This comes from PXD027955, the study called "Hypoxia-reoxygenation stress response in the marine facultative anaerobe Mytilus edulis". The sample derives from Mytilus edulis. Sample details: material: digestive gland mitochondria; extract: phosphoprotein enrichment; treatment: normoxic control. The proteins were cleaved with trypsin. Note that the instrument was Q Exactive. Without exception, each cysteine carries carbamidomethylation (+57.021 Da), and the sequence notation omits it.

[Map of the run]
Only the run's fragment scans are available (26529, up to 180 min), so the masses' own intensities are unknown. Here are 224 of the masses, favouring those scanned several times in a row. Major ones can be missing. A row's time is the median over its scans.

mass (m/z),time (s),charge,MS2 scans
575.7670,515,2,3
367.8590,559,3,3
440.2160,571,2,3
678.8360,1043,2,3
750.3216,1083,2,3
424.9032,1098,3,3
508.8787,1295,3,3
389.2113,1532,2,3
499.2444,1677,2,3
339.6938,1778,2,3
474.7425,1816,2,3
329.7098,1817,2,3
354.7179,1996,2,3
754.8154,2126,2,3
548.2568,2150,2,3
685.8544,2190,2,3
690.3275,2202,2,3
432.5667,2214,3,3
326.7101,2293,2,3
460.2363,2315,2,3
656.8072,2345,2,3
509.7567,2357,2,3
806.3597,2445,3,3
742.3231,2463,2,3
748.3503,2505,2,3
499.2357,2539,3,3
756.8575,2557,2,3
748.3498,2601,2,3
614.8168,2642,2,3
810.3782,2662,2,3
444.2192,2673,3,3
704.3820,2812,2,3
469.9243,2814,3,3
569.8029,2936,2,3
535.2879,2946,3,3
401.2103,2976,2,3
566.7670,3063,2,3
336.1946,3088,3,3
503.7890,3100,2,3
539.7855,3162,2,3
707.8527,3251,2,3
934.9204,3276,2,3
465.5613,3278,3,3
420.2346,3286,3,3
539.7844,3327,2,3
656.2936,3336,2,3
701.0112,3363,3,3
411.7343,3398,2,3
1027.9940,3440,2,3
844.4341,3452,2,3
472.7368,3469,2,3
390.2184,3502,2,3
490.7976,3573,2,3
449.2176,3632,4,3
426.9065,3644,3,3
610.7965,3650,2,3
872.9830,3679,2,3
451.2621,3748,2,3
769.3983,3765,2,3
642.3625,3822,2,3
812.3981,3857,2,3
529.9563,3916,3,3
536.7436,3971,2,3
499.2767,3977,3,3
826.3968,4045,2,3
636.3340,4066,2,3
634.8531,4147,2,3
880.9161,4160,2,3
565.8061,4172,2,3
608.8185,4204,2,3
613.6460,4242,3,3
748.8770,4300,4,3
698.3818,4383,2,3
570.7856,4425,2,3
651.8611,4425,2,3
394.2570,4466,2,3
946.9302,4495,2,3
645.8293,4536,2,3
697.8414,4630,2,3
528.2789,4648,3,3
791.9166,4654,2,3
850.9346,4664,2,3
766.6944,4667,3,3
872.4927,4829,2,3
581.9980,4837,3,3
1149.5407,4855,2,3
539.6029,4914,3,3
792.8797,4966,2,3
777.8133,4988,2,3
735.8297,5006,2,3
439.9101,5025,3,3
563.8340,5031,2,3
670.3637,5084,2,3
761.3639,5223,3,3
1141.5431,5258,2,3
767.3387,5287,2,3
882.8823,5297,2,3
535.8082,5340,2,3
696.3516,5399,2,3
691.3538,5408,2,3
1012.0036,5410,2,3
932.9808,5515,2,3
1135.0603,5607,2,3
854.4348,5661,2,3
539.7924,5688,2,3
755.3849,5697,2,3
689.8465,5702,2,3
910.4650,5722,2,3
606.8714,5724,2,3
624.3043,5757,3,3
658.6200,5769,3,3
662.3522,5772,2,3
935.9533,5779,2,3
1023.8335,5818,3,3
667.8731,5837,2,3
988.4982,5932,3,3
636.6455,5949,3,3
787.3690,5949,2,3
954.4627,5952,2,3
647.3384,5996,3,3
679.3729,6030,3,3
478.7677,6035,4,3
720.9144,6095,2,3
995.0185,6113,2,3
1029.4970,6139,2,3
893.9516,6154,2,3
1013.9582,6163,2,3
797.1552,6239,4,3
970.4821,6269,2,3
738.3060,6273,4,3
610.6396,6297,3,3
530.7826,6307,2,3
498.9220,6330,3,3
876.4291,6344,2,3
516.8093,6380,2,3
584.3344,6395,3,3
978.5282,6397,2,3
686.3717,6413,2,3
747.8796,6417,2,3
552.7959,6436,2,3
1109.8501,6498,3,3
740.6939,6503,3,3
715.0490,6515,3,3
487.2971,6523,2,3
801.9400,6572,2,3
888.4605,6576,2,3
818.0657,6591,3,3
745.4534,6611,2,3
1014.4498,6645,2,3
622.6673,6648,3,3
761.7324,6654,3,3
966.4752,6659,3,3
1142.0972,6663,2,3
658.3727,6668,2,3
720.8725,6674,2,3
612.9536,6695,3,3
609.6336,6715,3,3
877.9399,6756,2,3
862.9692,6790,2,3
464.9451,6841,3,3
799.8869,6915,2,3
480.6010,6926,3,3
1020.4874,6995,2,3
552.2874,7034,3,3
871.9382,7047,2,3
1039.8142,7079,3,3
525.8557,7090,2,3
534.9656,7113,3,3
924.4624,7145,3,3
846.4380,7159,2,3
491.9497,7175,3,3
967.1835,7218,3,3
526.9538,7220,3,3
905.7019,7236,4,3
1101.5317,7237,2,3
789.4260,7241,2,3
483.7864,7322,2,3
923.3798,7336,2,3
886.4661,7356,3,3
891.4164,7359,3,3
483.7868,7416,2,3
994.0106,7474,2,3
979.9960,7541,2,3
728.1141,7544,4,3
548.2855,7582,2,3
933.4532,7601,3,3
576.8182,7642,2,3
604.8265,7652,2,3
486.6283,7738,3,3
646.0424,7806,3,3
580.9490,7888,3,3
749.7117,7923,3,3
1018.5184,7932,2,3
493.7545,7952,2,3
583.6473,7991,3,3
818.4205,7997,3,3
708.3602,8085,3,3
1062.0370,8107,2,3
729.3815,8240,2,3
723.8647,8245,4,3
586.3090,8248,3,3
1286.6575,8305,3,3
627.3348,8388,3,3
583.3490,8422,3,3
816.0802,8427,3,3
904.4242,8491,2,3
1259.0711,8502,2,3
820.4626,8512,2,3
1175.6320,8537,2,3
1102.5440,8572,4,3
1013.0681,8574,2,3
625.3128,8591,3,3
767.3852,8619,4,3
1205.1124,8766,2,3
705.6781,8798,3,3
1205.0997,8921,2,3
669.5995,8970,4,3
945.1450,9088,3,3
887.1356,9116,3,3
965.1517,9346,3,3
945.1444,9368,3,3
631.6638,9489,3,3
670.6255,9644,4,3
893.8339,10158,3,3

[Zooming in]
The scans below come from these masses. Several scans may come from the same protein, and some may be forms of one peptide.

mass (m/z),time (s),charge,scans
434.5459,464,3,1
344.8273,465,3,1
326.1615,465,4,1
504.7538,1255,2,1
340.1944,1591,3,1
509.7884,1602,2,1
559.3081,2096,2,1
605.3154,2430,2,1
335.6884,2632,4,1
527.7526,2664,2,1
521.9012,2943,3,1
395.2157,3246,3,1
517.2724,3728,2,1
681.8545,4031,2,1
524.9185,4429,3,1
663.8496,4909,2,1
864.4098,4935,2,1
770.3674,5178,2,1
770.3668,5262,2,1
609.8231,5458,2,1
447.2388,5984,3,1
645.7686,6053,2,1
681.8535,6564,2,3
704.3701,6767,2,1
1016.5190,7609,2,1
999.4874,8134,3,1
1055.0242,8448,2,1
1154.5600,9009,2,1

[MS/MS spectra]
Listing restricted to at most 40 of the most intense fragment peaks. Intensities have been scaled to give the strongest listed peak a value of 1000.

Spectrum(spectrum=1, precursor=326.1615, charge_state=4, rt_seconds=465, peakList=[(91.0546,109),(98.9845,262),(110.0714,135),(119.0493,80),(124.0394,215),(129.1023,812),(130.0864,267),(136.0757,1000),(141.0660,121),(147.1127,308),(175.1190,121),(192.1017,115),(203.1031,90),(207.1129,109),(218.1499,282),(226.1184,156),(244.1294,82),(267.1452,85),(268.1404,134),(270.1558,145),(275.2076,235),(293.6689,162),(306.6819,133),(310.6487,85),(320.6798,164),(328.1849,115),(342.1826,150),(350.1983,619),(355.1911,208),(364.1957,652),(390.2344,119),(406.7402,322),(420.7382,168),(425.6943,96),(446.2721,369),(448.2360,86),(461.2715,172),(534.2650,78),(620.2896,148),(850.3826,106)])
Ranking:
1. AYTEHRNPDAK | 90%
Ion assignments:
* 147.1127 = y1 +K
* 218.1499 = y2 +A
* 534.2650 = y9++
* 129.1023 = y1-H2O
* 130.0864 = y1-NH3
* 342.1826 = y6-NH3++
* 207.1129 = a2
* 110.0714 = Imm-H
* 136.0757 = Imm-Y

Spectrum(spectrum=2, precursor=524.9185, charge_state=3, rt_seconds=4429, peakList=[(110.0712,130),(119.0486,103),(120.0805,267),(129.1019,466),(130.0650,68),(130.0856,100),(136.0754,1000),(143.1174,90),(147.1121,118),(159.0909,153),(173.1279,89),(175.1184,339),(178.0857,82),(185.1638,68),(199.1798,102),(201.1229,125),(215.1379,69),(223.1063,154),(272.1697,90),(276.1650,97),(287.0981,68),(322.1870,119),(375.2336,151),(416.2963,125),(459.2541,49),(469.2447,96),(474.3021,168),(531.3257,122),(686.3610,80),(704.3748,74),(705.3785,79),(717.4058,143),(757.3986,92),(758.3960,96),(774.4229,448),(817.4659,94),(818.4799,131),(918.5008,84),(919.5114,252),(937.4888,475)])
Ranking:
1. YSGDGGVYGWDIKR | 90%
Ion assignments:
* 175.1184 = y1 +R
* 416.2963 = y3 +IK
* 531.3257 = y4 +D
* 717.4058 = y5 +W
* 774.4229 = y6 +G
* 937.4888 = y7 +Y
* 469.2447 = y7++
* 757.3986 = y6-NH3
* 223.1063 = a2
* 287.0981 = GDGG internal
* 136.0754 = Imm-Y
* 159.0909 = Imm-W

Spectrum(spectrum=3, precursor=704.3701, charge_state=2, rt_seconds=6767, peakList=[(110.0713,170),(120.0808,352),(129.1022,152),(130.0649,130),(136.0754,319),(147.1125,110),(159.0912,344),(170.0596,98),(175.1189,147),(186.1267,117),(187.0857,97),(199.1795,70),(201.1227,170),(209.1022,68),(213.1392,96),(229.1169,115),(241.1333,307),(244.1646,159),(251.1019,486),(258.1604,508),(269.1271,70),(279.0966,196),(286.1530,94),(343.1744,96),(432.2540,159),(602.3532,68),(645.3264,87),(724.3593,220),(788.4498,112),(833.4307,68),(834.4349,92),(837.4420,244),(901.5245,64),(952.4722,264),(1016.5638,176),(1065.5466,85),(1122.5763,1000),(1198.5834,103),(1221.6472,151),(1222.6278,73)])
Ranking:
1. WVGLDLYEGTVR | 99%
Ion assignments:
* 175.1189 = y1 +R
* 432.2540 = y4 +GTV
* 724.3593 = y6 +YE
* 837.4420 = y7 +L
* 952.4722 = y8 +D
* 1065.5466 = y9 +L
* 1122.5763 = y10 +G
* 1221.6472 = y11 +V
* 286.1530 = b2 +WV
* 343.1744 = b3 +G
* 258.1604 = a2
* 201.1227 = TV internal
* 229.1169 = LD internal
* 136.0754 = Imm-Y
* 159.0912 = Imm-W

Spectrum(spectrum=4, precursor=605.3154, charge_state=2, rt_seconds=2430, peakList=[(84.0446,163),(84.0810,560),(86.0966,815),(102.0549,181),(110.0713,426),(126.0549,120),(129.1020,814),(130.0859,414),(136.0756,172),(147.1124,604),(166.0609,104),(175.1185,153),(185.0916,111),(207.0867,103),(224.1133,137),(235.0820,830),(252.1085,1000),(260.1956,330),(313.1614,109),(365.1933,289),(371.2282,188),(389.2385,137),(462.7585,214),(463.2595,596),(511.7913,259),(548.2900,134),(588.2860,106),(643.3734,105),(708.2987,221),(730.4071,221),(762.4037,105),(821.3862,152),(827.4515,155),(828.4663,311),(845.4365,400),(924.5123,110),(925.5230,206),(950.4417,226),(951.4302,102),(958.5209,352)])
Ranking:
1. NHIDGNGIEIK | 99%
Ion assignments:
* 147.1124 = y1 +K
* 260.1956 = y2 +I
* 389.2385 = y3 +E
* 730.4071 = y7
* 845.4365 = y8 +D
* 958.5209 = y9 +I
* 548.2900 = y10++ +H
* 252.1085 = b2 +NH
* 365.1933 = b3 +I
* 708.2987 = b7
* 821.3862 = b8 +I
* 950.4417 = b9 +E
* 129.1020 = y1-H2O
* 130.0859 = y1-NH3
* 371.2282 = y3-H2O
* 235.0820 = b2-NH3
* 224.1133 = a2
* 84.0446 = Imm-E-H2O
* 84.0810 = Imm-K-NH3
* 86.0966 = Imm-L/I
* 102.0549 = Imm-E
* 110.0713 = Imm-H

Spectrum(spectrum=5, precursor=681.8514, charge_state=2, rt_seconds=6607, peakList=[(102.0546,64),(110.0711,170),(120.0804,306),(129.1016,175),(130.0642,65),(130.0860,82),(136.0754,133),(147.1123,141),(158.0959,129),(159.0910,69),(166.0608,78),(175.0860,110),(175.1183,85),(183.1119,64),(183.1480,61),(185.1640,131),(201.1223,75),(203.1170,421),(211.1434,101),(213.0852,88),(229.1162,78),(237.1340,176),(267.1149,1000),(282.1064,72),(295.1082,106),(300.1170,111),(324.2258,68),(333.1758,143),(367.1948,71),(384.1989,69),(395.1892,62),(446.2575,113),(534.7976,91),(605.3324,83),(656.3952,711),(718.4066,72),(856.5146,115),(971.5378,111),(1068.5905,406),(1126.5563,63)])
Ranking:
1. M(ox)FPDSIPLIGEK | 99%
Ion assignments:
* 147.1123 = y1 +K
* 333.1758 = y3 +GE
* 446.2575 = y4 +I
* 656.3952 = y6 +PL
* 856.5146 = y8 +SI
* 971.5378 = y9 +D
* 1068.5905 = y10 +P
* 534.7976 = y10++
* 295.1082 = b2 +M(ox)F
* 129.1016 = y1-H2O
* 130.0860 = y1-NH3
* 267.1149 = a2
* 183.1119 = SI-H2O internal
* 183.1480 = IP-CO internal
* 201.1223 = SI internal
* 211.1434 = IP internal
* 213.0852 = PD internal
* 282.1064 = PDS-H2O internal
* 300.1170 = PDS internal
* 324.2258 = IPL internal
* 102.0546 = Imm-E
* 120.0804 = Imm-F

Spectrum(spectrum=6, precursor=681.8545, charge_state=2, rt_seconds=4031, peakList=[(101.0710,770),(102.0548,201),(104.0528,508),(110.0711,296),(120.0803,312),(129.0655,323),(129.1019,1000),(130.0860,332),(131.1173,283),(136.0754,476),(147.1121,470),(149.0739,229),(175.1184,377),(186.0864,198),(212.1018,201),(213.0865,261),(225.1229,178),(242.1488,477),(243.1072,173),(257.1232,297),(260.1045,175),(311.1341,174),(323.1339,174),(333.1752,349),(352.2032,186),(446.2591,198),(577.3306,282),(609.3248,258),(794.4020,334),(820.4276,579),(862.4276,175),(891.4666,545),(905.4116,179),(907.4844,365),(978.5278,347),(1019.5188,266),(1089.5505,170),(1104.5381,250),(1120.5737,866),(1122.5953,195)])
Ranking:
1. AGQQALNAYLADK | 99%
Ion assignments:
* 147.1121 = y1 +K
* 333.1752 = y3 +AD
* 446.2591 = y4 +L
* 609.3248 = y5 +Y
* 794.4020 = y7 +NA
* 907.4844 = y8 +L
* 978.5278 = y9 +A
* 129.0655 = b2 +AG
* 257.1232 = b3 +Q
* 129.1019 = y1-H2O
* 130.0860 = y1-NH3
* 1089.5505 = y10-NH3
* 101.0710 = a2
* 136.0754 = Imm-Y
Probable co-eluting peptide: IQTQAGWSTTLR [z=2] - y1 175.1184, b2 242.1488, y5 577.3306, y7 820.4276, y8 891.4666, y9 1019.5188, y10 1120.5737

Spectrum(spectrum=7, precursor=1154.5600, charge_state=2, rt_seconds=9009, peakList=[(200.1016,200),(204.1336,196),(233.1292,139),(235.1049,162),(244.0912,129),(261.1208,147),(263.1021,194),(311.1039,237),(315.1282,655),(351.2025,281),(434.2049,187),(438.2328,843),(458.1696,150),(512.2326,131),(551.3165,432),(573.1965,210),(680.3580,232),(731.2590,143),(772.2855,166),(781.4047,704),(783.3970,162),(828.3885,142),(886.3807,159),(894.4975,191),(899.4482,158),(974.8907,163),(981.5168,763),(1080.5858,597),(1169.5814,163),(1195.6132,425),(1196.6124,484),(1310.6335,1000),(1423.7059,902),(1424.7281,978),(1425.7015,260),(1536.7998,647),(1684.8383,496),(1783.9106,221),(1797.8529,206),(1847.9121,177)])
Ranking:
1. AQDFYM(ox)ILDDVSITELSFGK | 99%
Ion assignments:
* 204.1336 = y2 +GK
* 351.2025 = y3 +F
* 438.2328 = y4 +S
* 551.3165 = y5 +L
* 680.3580 = y6 +E
* 781.4047 = y7 +T
* 894.4975 = y8 +I
* 981.5168 = y9 +S
* 1080.5858 = y10 +V
* 1195.6132 = y11 +D
* 1310.6335 = y12 +D
* 1423.7059 = y13 +L
* 1536.7998 = y14 +I
* 200.1016 = b2 +AQ
* 315.1282 = b3 +D
* 772.2855 = b6 +FYM(ox)
* 235.1049 = SF internal
* 244.0912 = QD internal
* 263.1021 = DF internal
* 311.1039 = YM(ox) internal
* 458.1696 = FYM(ox) internal
* 573.1965 = DFYM(ox) internal
* 1196.6124 = y11 isotope

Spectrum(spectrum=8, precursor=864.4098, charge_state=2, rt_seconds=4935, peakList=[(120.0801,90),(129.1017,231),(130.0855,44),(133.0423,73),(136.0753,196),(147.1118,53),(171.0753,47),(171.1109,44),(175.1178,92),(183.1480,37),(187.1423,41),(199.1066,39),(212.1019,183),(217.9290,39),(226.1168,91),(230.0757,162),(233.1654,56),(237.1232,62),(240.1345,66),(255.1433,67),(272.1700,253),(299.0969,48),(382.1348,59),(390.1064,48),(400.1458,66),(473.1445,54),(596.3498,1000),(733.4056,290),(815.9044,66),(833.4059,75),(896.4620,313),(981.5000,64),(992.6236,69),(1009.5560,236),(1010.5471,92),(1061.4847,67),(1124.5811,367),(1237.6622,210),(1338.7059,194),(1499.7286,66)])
Ranking:
1. NDCTLDLYHPNIPR | 99%
Ion assignments:
* 175.1178 = y1 +R
* 272.1700 = y2 +P
* 596.3498 = y5 +PNI
* 733.4056 = y6 +H
* 896.4620 = y7 +Y
* 1009.5560 = y8 +L
* 1124.5811 = y9 +D
* 1237.6622 = y10 +L
* 1338.7059 = y11 +T
* 230.0757 = b2 +ND
* 390.1064 = b3 +C
* 255.1433 = y2-NH3
* 473.1445 = b4-H2O
* 212.1019 = PN internal
* 133.0423 = Imm-C(cam)
* 136.0753 = Imm-Y

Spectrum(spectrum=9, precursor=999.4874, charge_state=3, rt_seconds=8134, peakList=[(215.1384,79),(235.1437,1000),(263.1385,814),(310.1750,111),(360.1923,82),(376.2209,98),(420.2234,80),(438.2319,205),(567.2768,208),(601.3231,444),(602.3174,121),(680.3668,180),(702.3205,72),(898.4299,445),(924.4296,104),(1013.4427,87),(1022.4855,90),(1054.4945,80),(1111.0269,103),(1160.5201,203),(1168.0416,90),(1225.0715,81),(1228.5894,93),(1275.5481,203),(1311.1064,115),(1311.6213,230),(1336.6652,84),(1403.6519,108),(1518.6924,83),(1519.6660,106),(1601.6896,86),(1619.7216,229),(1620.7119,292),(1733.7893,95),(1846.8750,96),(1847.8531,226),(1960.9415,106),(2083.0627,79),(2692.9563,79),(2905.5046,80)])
Ranking:
1. VYLTANNLM(ox)LN(deam)ITDKDFDSMLEQYK | 75%
Ion assignments:
* 310.1750 = y2 +YK
* 438.2319 = y3 +Q
* 567.2768 = y4 +E
* 680.3668 = y5 +L
* 898.4299 = y7 +SM
* 1013.4427 = y8 +D
* 1160.5201 = y9 +F
* 1275.5481 = y10 +D
* 1403.6519 = y11 +K
* 702.3205 = y11++
* 1518.6924 = y12 +D
* 1619.7216 = y13 +T
* 1847.8531 = y15 +N(deam)I
* 924.4296 = y15++
* 1960.9415 = y16 +L
* 1054.4945 = y17++ +M(ox)
* 1111.0269 = y18++ +L
* 1168.0416 = y19++ +N
* 1225.0715 = y20++ +N
* 1311.1064 = y22++ +TA
* 263.1385 = b2 +VY
* 376.2209 = b3 +L
* 420.2234 = y3-H2O
* 1601.6896 = y13-H2O
* 1022.4855 = y17-CH4SO++
* 235.1437 = a2
* 215.1384 = LT internal
* 1620.7119 = y13 isotope

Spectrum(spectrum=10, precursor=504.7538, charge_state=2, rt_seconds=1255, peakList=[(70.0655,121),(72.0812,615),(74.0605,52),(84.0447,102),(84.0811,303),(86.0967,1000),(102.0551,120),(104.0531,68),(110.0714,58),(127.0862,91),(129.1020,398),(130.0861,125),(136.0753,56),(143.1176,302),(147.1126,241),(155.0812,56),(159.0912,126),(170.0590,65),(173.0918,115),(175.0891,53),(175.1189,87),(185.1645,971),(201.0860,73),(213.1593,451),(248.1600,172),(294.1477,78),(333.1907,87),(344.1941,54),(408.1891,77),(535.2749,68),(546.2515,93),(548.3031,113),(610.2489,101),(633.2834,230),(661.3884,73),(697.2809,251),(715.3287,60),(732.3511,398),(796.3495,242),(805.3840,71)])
Ranking:
1. LVVSSDNM(ox)K | 99%
Ion assignments:
* 147.1126 = y1 +K
* 294.1477 = y2 +M(ox)
* 408.1891 = y3 +N
* 610.2489 = y5 +SD
* 697.2809 = y6 +S
* 796.3495 = y7 +V
* 213.1593 = b2 +LV
* 129.1020 = y1-H2O
* 130.0861 = y1-NH3
* 344.1941 = y3-CH4SO
* 546.2515 = y5-CH4SO
* 633.2834 = y6-CH4SO
* 732.3511 = y7-CH4SO
* 185.1645 = a2
* 72.0812 = Imm-V
* 84.0811 = Imm-K-NH3
* 86.0967 = Imm-L/I
* 104.0531 = Imm-M

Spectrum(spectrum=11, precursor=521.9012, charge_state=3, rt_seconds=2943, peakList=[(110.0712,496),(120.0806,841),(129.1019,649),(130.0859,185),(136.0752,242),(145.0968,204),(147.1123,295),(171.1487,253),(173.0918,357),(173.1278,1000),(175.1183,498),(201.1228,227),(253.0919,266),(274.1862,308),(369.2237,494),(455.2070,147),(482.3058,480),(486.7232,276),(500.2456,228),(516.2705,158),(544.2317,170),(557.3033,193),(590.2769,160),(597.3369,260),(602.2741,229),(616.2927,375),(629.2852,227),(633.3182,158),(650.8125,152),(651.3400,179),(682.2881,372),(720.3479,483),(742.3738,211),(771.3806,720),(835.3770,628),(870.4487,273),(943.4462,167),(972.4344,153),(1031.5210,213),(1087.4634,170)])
Ranking:
1. TVFEDHDSTEEVR | 99%
Ion assignments:
* 175.1183 = y1 +R
* 274.1862 = y2 +V
* 633.3182 = y5 +TEE
* 720.3479 = y6 +S
* 835.3770 = y7 +D
* 972.4344 = y8 +H
* 486.7232 = y8++
* 1087.4634 = y9 +D
* 544.2317 = y9++
* 682.2881 = y11++ +FE
* 201.1228 = b2 +TV
* 616.2927 = y5-NH3
* 173.1278 = a2
* 253.0919 = DH internal
* 110.0712 = Imm-H
* 120.0806 = Imm-F

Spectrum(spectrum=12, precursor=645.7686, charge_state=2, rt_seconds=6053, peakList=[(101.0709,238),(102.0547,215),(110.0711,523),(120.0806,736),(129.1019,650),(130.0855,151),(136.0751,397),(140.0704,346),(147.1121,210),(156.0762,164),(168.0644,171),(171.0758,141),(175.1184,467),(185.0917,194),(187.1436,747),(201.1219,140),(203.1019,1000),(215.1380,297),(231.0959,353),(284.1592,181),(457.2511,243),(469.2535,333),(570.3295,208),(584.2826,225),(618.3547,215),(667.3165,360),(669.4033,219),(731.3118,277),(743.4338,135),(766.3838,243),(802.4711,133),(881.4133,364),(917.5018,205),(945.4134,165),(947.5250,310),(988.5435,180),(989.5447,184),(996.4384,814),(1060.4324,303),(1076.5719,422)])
Ranking:
1. TEDDVM(ox)DFFR | 99%
Ion assignments:
* 175.1184 = y1 +R
* 469.2535 = y3 +FF
* 584.2826 = y4 +D
* 731.3118 = y5 +M(ox)
* 945.4134 = y7 +DV
* 1060.4324 = y8 +D
* 231.0959 = b2 +TE
* 667.3165 = y5-CH4SO
* 766.3838 = y6-CH4SO
* 881.4133 = y7-CH4SO
* 996.4384 = y8-CH4SO
* 203.1019 = a2
* 102.0547 = Imm-E
* 120.0806 = Imm-F

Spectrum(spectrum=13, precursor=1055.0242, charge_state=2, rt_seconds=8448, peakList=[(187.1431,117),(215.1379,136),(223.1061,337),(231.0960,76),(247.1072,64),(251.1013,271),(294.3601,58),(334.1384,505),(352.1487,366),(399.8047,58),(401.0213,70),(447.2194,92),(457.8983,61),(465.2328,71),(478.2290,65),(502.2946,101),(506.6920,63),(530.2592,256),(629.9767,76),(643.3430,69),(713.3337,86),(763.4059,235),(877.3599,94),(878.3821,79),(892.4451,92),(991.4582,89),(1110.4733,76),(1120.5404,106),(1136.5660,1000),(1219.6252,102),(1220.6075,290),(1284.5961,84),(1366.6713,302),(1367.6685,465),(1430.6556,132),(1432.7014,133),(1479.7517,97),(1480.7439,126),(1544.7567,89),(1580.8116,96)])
Ranking:
1. SYTLTLFM(ox)PFENFNQIK | 99%
Ion assignments:
* 502.2946 = y4
* 763.4059 = y6 +NF
* 892.4451 = y7 +E
* 1136.5660 = y9 +PF
* 1430.6556 = y11 +FM(ox)
* 251.1013 = b2 +SY
* 352.1487 = b3 +T
* 465.2328 = b4 +L
* 1366.6713 = y11-CH4SO
* 1479.7517 = y12-CH4SO
* 1580.8116 = y13-CH4SO
* 334.1384 = b3-H2O
* 447.2194 = b4-H2O
* 223.1061 = a2
* 187.1431 = TL-CO internal
* 215.1379 = TL internal
* 1367.6685 = y11-CH4SO isotope
* 1480.7439 = y12-CH4SO isotope

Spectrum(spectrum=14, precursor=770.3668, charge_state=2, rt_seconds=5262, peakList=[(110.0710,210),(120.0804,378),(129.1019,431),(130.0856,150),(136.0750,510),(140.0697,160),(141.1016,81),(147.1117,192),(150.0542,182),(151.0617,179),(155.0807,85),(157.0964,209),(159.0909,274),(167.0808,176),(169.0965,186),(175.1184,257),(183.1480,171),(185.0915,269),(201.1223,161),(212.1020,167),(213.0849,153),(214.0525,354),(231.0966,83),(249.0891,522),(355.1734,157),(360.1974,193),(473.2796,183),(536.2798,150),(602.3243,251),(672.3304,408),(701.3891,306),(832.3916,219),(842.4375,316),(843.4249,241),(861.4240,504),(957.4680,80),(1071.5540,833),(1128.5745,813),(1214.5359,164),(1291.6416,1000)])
Ranking:
1. TM(ox)YGPLCVEIANR | 99%
Ion assignments:
* 175.1184 = y1 +R
* 360.1974 = y3 +AN
* 473.2796 = y4 +I
* 602.3243 = y5 +E
* 701.3891 = y6 +V
* 861.4240 = y7 +C
* 1071.5540 = y9 +PL
* 536.2798 = y9++
* 1128.5745 = y10 +G
* 1291.6416 = y11 +Y
* 249.0891 = b2 +TM(ox)
* 957.4680 = y8-NH3
* 185.0915 = b2-CH4SO
* 155.0807 = GP internal
* 136.0750 = Imm-Y

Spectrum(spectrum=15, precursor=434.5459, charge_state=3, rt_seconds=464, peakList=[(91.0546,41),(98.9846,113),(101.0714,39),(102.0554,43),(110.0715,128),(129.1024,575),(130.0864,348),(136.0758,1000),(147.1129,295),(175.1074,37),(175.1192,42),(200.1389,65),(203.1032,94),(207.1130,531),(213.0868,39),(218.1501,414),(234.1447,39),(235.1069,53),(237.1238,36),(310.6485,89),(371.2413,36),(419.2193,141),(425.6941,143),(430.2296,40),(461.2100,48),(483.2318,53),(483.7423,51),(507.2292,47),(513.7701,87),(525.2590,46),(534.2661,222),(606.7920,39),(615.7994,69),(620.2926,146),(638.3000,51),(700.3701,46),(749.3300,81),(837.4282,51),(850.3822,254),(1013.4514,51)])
The same neutral mass as scan 1, in a different charge state and at about the same time. The peaks in common include scan 1's y1, y2 and y9++.
Ranking:
1. AYTEHRNPDAK | 99%
Ion assignments:
* 147.1129 = y1 +K
* 218.1501 = y2 +A
* 430.2296 = y4 +PD
* 700.3701 = y6 +RN
* 837.4282 = y7 +H
* 419.2193 = y7++
* 483.7423 = y8++ +E
* 534.2661 = y9++ +T
* 615.7994 = y10++ +Y
* 235.1069 = b2 +AY
* 129.1024 = y1-H2O
* 130.0864 = y1-NH3
* 200.1389 = y2-H2O
* 525.2590 = y9-H2O++
* 606.7920 = y10-H2O++
* 207.1130 = a2
* 213.0868 = PD internal
* 483.2318 = RNPD internal
* 102.0554 = Imm-E
* 110.0715 = Imm-H
* 136.0758 = Imm-Y

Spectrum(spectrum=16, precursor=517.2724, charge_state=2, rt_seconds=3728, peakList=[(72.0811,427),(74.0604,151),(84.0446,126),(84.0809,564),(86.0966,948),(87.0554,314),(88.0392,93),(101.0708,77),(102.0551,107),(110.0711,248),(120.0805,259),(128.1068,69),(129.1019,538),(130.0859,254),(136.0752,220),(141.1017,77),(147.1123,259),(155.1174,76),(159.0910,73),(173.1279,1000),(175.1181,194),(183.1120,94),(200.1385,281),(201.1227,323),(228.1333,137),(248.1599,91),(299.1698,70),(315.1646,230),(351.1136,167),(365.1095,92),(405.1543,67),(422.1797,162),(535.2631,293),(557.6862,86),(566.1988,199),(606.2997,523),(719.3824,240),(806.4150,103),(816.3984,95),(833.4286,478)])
Ranking:
1. SINLALSCR | 90%
Ion assignments:
* 175.1181 = y1 +R
* 422.1797 = y3 +SC
* 535.2631 = y4 +L
* 606.2997 = y5 +A
* 719.3824 = y6 +L
* 833.4286 = y7 +N
* 201.1227 = b2 +SI
* 315.1646 = b3 +N
* 405.1543 = y3-NH3
* 816.3984 = y7-NH3
* 183.1120 = b2-H2O
* 173.1279 = a2
* 200.1385 = IN-CO internal
* 228.1333 = IN internal
* 299.1698 = NLA internal
* 86.0966 = Imm-L/I
* 87.0554 = Imm-N

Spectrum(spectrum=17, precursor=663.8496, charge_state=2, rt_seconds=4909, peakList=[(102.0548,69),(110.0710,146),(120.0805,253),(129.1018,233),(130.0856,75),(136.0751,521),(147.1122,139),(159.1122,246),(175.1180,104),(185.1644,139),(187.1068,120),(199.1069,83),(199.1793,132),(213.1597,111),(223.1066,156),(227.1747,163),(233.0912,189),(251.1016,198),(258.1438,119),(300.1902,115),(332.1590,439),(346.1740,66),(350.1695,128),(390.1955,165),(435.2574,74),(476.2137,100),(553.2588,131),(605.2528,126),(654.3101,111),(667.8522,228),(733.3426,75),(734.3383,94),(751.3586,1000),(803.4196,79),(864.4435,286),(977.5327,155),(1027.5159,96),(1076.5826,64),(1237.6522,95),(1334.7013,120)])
Ranking:
1. YSVLLPTYNEK | 99%
Ion assignments:
* 147.1122 = y1 +K
* 390.1955 = y3 +NE
* 553.2588 = y4 +Y
* 654.3101 = y5 +T
* 751.3586 = y6 +P
* 864.4435 = y7 +L
* 977.5327 = y8 +L
* 251.1016 = b2 +YS
* 350.1695 = b3 +V
* 129.1018 = y1-H2O
* 130.0856 = y1-NH3
* 258.1438 = y2-H2O
* 733.3426 = y6-H2O
* 734.3383 = y6-NH3
* 233.0912 = b2-H2O
* 332.1590 = b3-H2O
* 223.1066 = a2
* 159.1122 = SV-CO internal
* 185.1644 = VL-CO internal
* 187.1068 = SV internal
* 199.1069 = PT internal
* 199.1793 = LL-CO internal
* 213.1597 = VL internal
* 227.1747 = LL internal
* 300.1902 = SVL internal
* 476.2137 = PTYN internal
* 605.2528 = PTYNE internal
* 102.0548 = Imm-E
* 136.0751 = Imm-Y

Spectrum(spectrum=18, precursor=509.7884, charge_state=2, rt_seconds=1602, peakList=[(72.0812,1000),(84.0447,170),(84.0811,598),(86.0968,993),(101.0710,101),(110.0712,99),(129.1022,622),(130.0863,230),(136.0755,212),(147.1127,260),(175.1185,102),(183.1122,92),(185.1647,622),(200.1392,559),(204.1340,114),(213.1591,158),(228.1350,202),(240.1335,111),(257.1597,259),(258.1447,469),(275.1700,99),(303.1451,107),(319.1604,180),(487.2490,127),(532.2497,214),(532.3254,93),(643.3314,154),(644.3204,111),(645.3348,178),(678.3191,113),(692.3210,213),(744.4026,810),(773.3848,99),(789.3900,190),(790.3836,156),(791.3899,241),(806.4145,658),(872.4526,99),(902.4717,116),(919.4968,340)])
Ranking:
1. VLYRPDQK | 99%
Ion assignments:
* 147.1127 = y1 +K
* 275.1700 = y2 +Q
* 487.2490 = y4 +PD
* 806.4145 = y6 +YR
* 919.4968 = y7 +L
* 213.1591 = b2 +VL
* 532.3254 = b4 +YR
* 744.4026 = b6 +PD
* 872.4526 = b7 +Q
* 129.1022 = y1-H2O
* 130.0863 = y1-NH3
* 257.1597 = y2-H2O
* 258.1447 = y2-NH3
* 789.3900 = y6-NH3
* 902.4717 = y7-NH3
* 185.1647 = a2
* 532.2497 = YRPD internal
* 72.0812 = Imm-V
* 84.0447 = Imm-Q-NH3
* 84.0811 = Imm-K-NH3
* 86.0968 = Imm-L/I
* 101.0710 = Imm-Q
* 136.0755 = Imm-Y

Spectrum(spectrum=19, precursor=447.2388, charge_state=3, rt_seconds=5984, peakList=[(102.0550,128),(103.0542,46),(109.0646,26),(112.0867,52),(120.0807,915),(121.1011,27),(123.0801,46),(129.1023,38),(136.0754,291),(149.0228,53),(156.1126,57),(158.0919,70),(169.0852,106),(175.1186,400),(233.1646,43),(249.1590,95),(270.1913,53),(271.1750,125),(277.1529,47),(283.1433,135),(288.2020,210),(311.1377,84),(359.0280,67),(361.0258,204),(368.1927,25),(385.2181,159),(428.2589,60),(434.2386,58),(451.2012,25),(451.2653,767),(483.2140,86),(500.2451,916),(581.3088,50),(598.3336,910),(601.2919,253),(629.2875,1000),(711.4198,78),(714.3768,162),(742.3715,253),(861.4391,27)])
Ranking:
1. RLDDELFYLR | 99%
Ion assignments:
* 175.1186 = y1 +R
* 288.2020 = y2 +L
* 451.2653 = y3 +Y
* 598.3336 = y4 +F
* 711.4198 = y5 +L
* 270.1913 = b2 +RL
* 385.2181 = b3 +D
* 500.2451 = b4 +D
* 629.2875 = b5 +E
* 742.3715 = b6 +L
* 158.0919 = y1-NH3
* 271.1750 = y2-NH3
* 434.2386 = y3-NH3
* 581.3088 = y4-NH3
* 368.1927 = b3-NH3
* 483.2140 = b4-NH3
* 601.2919 = a5
* 714.3768 = a6
* 249.1590 = YL-CO internal
* 277.1529 = YL internal
* 283.1433 = FY-CO internal
* 311.1377 = FY internal
* 102.0550 = Imm-E
* 112.0867 = Imm-R-NH3
* 120.0807 = Imm-F
* 136.0754 = Imm-Y

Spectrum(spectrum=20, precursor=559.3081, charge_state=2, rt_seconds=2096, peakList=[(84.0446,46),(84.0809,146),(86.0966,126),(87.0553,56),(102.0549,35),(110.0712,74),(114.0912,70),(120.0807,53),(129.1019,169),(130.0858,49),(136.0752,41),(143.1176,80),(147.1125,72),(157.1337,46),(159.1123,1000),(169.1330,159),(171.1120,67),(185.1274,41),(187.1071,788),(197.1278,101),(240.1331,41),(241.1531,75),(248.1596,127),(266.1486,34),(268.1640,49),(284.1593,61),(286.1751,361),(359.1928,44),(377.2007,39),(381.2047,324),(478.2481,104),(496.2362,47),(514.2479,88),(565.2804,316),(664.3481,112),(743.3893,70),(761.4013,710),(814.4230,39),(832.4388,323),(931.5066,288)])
Ranking:
1. SVVAPVSTETK | 99%
Ion assignments:
* 147.1125 = y1 +K
* 248.1596 = y2 +T
* 377.2007 = y3 +E
* 478.2481 = y4 +T
* 565.2804 = y5 +S
* 664.3481 = y6 +V
* 761.4013 = y7 +P
* 381.2047 = y7++
* 832.4388 = y8 +A
* 931.5066 = y9 +V
* 187.1071 = b2 +SV
* 286.1751 = b3 +V
* 129.1019 = y1-H2O
* 130.0858 = y1-NH3
* 359.1928 = y3-H2O
* 743.3893 = y7-H2O
* 814.4230 = y8-H2O
* 268.1640 = b3-H2O
* 159.1123 = a2
* 143.1176 = VA-CO internal
* 169.1330 = PV-CO internal
* 171.1120 = VA internal
* 197.1278 = PV internal
* 266.1486 = PVS-H2O internal
* 284.1593 = PVS internal
* 514.2479 = PVSTE internal
* 84.0446 = Imm-E-H2O
* 84.0809 = Imm-K-NH3
* 102.0549 = Imm-E

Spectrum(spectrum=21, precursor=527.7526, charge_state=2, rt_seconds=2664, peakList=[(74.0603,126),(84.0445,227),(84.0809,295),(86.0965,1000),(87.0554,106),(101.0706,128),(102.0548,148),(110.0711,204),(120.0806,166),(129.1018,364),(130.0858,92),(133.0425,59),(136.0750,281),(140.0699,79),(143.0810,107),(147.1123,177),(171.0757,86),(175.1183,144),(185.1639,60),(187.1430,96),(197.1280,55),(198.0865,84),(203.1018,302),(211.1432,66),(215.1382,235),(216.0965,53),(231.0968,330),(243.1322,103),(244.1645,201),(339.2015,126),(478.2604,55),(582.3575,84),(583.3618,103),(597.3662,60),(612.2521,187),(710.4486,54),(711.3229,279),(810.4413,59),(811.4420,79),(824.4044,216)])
Ranking:
1. TEIVNYCR | 99%
Ion assignments:
* 175.1183 = y1 +R
* 612.2521 = y4 +NYC
* 711.3229 = y5 +V
* 824.4044 = y6 +I
* 231.0968 = b2 +TE
* 74.0603 = a1
* 203.1018 = a2
* 215.1382 = EI-CO internal
* 243.1322 = EI internal
* 84.0445 = Imm-E-H2O
* 86.0965 = Imm-L/I
* 87.0554 = Imm-N
* 102.0548 = Imm-E
* 133.0425 = Imm-C(cam)
* 136.0750 = Imm-Y

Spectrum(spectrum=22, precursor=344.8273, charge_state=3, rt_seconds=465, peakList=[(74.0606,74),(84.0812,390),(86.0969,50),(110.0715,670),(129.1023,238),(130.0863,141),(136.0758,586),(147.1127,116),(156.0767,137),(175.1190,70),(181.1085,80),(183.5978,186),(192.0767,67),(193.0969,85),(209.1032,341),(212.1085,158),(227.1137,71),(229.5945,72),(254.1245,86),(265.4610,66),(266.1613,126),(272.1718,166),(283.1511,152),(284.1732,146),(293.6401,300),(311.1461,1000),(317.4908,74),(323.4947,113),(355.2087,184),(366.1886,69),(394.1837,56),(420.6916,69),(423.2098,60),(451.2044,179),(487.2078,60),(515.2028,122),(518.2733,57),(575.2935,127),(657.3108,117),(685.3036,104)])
Ranking: unidentified

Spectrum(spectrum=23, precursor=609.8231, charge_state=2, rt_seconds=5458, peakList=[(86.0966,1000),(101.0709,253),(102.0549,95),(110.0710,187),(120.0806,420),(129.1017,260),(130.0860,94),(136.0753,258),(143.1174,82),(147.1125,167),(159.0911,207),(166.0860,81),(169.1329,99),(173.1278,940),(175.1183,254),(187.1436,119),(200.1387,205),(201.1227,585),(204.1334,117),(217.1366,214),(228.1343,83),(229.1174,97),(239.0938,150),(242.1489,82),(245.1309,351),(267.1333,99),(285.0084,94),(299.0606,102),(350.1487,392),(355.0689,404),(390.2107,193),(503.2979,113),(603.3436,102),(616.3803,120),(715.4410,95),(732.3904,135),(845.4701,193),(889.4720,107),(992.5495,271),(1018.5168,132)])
Ranking:
1. TVETDGLLWGK | 99%
Ion assignments:
* 147.1125 = y1 +K
* 204.1334 = y2 +G
* 390.2107 = y3 +W
* 503.2979 = y4 +L
* 616.3803 = y5 +L
* 889.4720 = y8 +TDG
* 1018.5168 = y9 +E
* 201.1227 = b2 +TV
* 129.1017 = y1-H2O
* 130.0860 = y1-NH3
* 173.1278 = a2
* 229.1174 = VE internal
* 86.0966 = Imm-L/I
* 102.0549 = Imm-E
* 159.0911 = Imm-W

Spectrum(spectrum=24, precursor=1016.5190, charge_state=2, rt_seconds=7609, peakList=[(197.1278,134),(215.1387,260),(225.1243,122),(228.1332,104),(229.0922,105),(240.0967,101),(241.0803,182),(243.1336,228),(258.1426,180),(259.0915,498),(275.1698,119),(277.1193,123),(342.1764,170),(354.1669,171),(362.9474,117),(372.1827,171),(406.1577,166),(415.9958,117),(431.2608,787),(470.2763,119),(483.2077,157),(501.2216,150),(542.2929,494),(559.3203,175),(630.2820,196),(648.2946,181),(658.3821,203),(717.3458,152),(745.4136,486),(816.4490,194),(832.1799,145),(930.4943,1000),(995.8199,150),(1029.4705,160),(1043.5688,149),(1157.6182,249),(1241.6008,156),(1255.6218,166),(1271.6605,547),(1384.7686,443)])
Ranking:
1. EIEEFLNNINASVQGVQK | 99%
Ion assignments:
* 275.1698 = y2 +QK
* 431.2608 = y4 +GV
* 559.3203 = y5 +Q
* 658.3821 = y6 +V
* 745.4136 = y7 +S
* 816.4490 = y8 +A
* 930.4943 = y9 +N
* 1043.5688 = y10 +I
* 1157.6182 = y11 +N
* 1271.6605 = y12 +N
* 1384.7686 = y13 +L
* 243.1336 = b2 +EI
* 372.1827 = b3 +E
* 501.2216 = b4 +E
* 648.2946 = b5 +F
* 258.1426 = y2-NH3
* 542.2929 = y5-NH3
* 225.1243 = b2-H2O
* 354.1669 = b3-H2O
* 483.2077 = b4-H2O
* 630.2820 = b5-H2O
* 215.1387 = a2
* 228.1332 = LN internal
* 229.0922 = NN internal
* 241.0803 = EE-H2O internal
* 259.0915 = EE internal
* 277.1193 = EF internal
* 342.1764 = LNN internal
* 406.1577 = EEF internal

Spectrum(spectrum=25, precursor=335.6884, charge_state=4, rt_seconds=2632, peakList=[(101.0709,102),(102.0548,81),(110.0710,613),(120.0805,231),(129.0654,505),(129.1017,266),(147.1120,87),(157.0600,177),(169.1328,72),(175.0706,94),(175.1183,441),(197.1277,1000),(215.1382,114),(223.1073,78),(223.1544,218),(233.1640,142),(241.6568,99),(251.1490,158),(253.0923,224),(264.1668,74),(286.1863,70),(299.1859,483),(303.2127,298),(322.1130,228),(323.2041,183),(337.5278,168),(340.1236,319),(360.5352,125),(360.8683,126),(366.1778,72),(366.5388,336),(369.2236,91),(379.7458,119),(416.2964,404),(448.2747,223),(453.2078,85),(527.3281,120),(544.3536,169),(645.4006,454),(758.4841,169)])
Ranking:
1. EISDHITQLKR | 99%
Ion assignments:
* 175.1183 = y1 +R
* 303.2127 = y2 +K
* 416.2964 = y3 +L
* 544.3536 = y4 +Q
* 645.4006 = y5 +T
* 323.2041 = y5++
* 758.4841 = y6 +I
* 379.7458 = y6++
* 448.2747 = y7++ +H
* 299.1859 = y7+++
* 337.5278 = y8+++ +D
* 366.5388 = y9+++ +S
* 286.1863 = y2-NH3
* 527.3281 = y4-NH3
* 264.1668 = y4-NH3++
* 102.0548 = a1
* 215.1382 = a2
* 223.1544 = HI-CO internal
* 251.1490 = HI internal
* 253.0923 = DH internal
* 322.1130 = SDH-H2O internal
* 340.1236 = SDH internal
* 366.1778 = DHI internal
* 453.2078 = ISDH internal
* 101.0709 = Imm-Q
* 110.0710 = Imm-H

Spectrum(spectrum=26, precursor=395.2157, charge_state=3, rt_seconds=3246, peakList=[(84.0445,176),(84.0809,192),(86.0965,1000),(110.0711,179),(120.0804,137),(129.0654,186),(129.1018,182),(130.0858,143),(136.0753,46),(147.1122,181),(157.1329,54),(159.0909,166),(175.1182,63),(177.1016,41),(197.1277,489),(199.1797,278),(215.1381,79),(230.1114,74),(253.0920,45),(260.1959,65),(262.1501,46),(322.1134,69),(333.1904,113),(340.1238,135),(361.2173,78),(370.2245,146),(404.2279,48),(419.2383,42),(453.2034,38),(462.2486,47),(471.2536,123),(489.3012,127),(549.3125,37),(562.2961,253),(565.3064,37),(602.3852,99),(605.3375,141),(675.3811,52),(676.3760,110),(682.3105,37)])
Relative to scan 25, this peptide measures about 156.10 Da lighter. Shifted by that mass, divided by the ion's charge: scan 25's y2 to 147.1122 (y1 here), y3 to 260.1959 (y2 here), y5 to 489.3012 (y4 here), y6 to 602.3852 (y5 here), y7++ to 370.2245 (y6++ here).
Ranking:
1. EISDHITQLK | 99%
Ion assignments:
* 147.1122 = y1 +K
* 260.1959 = y2 +L
* 489.3012 = y4 +TQ
* 602.3852 = y5 +I
* 370.2245 = y6++ +H
* 471.2536 = y8++ +SD
* 129.1018 = y1-H2O
* 130.0858 = y1-NH3
* 361.2173 = y6-H2O++
* 462.2486 = y8-H2O++
* 215.1381 = a2
* 230.1114 = TQ internal
* 253.0920 = DH internal
* 322.1134 = SDH-H2O internal
* 340.1238 = SDH internal
* 84.0445 = Imm-E-H2O
* 84.0809 = Imm-K-NH3
* 86.0965 = Imm-L/I
* 110.0711 = Imm-H

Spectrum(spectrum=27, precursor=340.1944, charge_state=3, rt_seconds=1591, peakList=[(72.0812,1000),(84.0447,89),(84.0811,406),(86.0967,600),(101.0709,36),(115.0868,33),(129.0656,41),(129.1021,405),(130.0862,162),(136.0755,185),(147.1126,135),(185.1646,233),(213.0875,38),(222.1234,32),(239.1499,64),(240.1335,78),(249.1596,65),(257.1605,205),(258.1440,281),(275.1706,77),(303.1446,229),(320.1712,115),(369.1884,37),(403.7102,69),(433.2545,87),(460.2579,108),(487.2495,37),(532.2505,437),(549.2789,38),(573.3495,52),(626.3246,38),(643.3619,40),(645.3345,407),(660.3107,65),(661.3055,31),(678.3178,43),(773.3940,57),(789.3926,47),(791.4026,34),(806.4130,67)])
The same neutral mass as scan 18, in a different charge state and at about the same time. The peaks in common include scan 18's y1, y2, y4 and y6.
Ranking:
1. VLYRPDQK | 99%
Ion assignments:
* 147.1126 = y1 +K
* 275.1706 = y2 +Q
* 487.2495 = y4 +PD
* 806.4130 = y6 +YR
* 403.7102 = y6++
* 129.1021 = y1-H2O
* 130.0862 = y1-NH3
* 257.1605 = y2-H2O
* 258.1440 = y2-NH3
* 626.3246 = y5-NH3
* 789.3926 = y6-NH3
* 185.1646 = a2
* 213.0875 = PD internal
* 320.1712 = YR internal
* 369.1884 = RPD internal
* 433.2545 = LYR internal
* 532.2505 = YRPD internal
* 72.0812 = Imm-V
* 84.0447 = Imm-Q-NH3
* 84.0811 = Imm-K-NH3
* 86.0967 = Imm-L/I
* 101.0709 = Imm-Q
* 136.0755 = Imm-Y

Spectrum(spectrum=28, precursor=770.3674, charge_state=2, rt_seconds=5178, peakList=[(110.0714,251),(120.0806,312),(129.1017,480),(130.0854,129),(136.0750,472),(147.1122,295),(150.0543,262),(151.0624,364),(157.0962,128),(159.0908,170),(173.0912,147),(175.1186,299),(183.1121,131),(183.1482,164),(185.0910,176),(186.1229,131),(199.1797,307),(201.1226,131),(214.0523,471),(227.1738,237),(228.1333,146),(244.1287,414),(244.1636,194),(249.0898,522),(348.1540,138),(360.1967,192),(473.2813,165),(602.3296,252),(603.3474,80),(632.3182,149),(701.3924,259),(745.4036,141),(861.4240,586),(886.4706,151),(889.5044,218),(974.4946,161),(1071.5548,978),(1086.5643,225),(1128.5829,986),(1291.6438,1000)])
Same precursor as scan 14. Recurring here: scan 14's y3, y4, y5, y6, y7, y9, y10 and y11.
Ranking:
1. TM(ox)YGPLCVEIANR | 99%
Ion assignments:
* 175.1186 = y1 +R
* 360.1967 = y3 +AN
* 473.2813 = y4 +I
* 602.3296 = y5 +E
* 701.3924 = y6 +V
* 861.4240 = y7 +C
* 1071.5548 = y9 +PL
* 1128.5829 = y10 +G
* 1291.6438 = y11 +Y
* 249.0898 = b2 +TM(ox)
* 185.0910 = b2-CH4SO
* 348.1540 = b3-CH4SO
* 136.0750 = Imm-Y

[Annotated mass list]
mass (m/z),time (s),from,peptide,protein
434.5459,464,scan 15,AYTEHRNPDAK,KMO (A0A8S3UJH0)
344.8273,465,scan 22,unassigned,-
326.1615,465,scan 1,AYTEHRNPDAK,KMO (A0A8S3UJH0)
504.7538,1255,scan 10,LVVSSDNM(ox)K,APPL1 (A0A8S3R1U0)
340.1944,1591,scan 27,VLYRPDQK,PHB2 (A0A8S3RSP0)
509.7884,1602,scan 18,VLYRPDQK,PHB2 (A0A8S3RSP0)
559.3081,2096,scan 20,SVVAPVSTETK,PCME (A0A8S3QC97)
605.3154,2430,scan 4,NHIDGNGIEIK,Large ribosomal subunit protein bL19m (A0A8S3QL13)
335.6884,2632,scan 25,EISDHITQLKR,Ferritin (G0YGJ9)
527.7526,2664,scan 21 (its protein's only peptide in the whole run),TEIVNYCR,NADP-dependent oxidoreductase domain-containing protein (A0A8S3PLS9) (rests on one peptide)
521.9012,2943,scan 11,TVFEDHDSTEEVR,ARHGAP29_45 (A0A8S3VDJ3)
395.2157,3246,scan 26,EISDHITQLK,Ferritin (G0YGJ9)
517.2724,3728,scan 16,SINLALSCR,KMO (A0A8S3UJH0)
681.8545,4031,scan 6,AGQQALNAYLADK,EEF1B (A0A8S3PWJ8)
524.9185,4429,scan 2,YSGDGGVYGWDIKR,Dolichol-phosphate mannosyltransferase subunit 1 (A0A8S3T029)
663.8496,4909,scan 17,YSVLLPTYNEK,Dolichol-phosphate mannosyltransferase subunit 1 (A0A8S3T029)
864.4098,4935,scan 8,NDCTLDLYHPNIPR,PCME (A0A8S3QC97)
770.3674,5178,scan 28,TM(ox)YGPLCVEIANR,PCME (A0A8S3QC97)
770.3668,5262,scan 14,TM(ox)YGPLCVEIANR,PCME (A0A8S3QC97)
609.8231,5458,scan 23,TVETDGLLWGK,EEF1B (A0A8S3PWJ8)
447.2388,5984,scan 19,RLDDELFYLR,Large ribosomal subunit protein bL19m (A0A8S3QL13)
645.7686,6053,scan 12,TEDDVM(ox)DFFR,KMO (A0A8S3UJH0)
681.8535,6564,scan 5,M(ox)FPDSIPLIGEK,KMO (A0A8S3UJH0)
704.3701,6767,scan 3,WVGLDLYEGTVR,T-complex protein 1 subunit alpha (A0A8S3QQ85)
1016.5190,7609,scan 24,EIEEFLNNINASVQGVQK,APPL1 (A0A8S3QWJ6)
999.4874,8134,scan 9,VYLTANNLM(ox)LN(deam)ITDKDFDSMLEQYK (uncertain),"PHB2 (A0A8S3RSP0), if the peptide is right"
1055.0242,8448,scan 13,SYTLTLFM(ox)PFENFNQIK,KMO (A0A8S3UJH0)
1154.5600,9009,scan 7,AQDFYM(ox)ILDDVSITELSFGK,PHB2 (A0A8S3RSP0)

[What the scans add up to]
- Scans 1, 5, 12, 13, 15 and 16: 5 peptides of KMO (MEDL_57438, A0A8S3UJH0). These scans cover residues 52-60, 220-246, 248-259 and 332-342 of its 385 residues.
- Scans 2 and 17: 2 peptides of Dolichol-phosphate mannosyltransferase subunit 1 (MEDL_40196, A0A8S3T029). These scans cover residues 8-18 and 95-108 of its 455 residues.
- Scans 4 and 19: 2 peptides of Large ribosomal subunit protein bL19m (MEDL_9361, A0A8S3QL13). These scans cover residues 149-159 and 178-187 of its 299 residues.
- Scans 6 and 23: 2 peptides of EEF1B (MEDL_3628, A0A8S3PWJ8). These scans cover residues 10-22 and 157-167 of its 218 residues.
- Scans 7, 18 and 27: 2 peptides of PHB2 (MEDL_23661, A0A8S3RSP0). These scans cover residues 105-112 and 169-188 of its 367 residues. Scan 9 may belong here too.
- Scans 8, 14, 20 and 28: 3 peptides of PCME (MEDL_7284, A0A8S3QC97). These scans cover residues 128-141, 166-178 and 293-303 of its 547 residues.
- Scans 25 and 26: 2 peptides of Ferritin (G0YGJ9). These scans cover residues 145-155 of its 164 residues.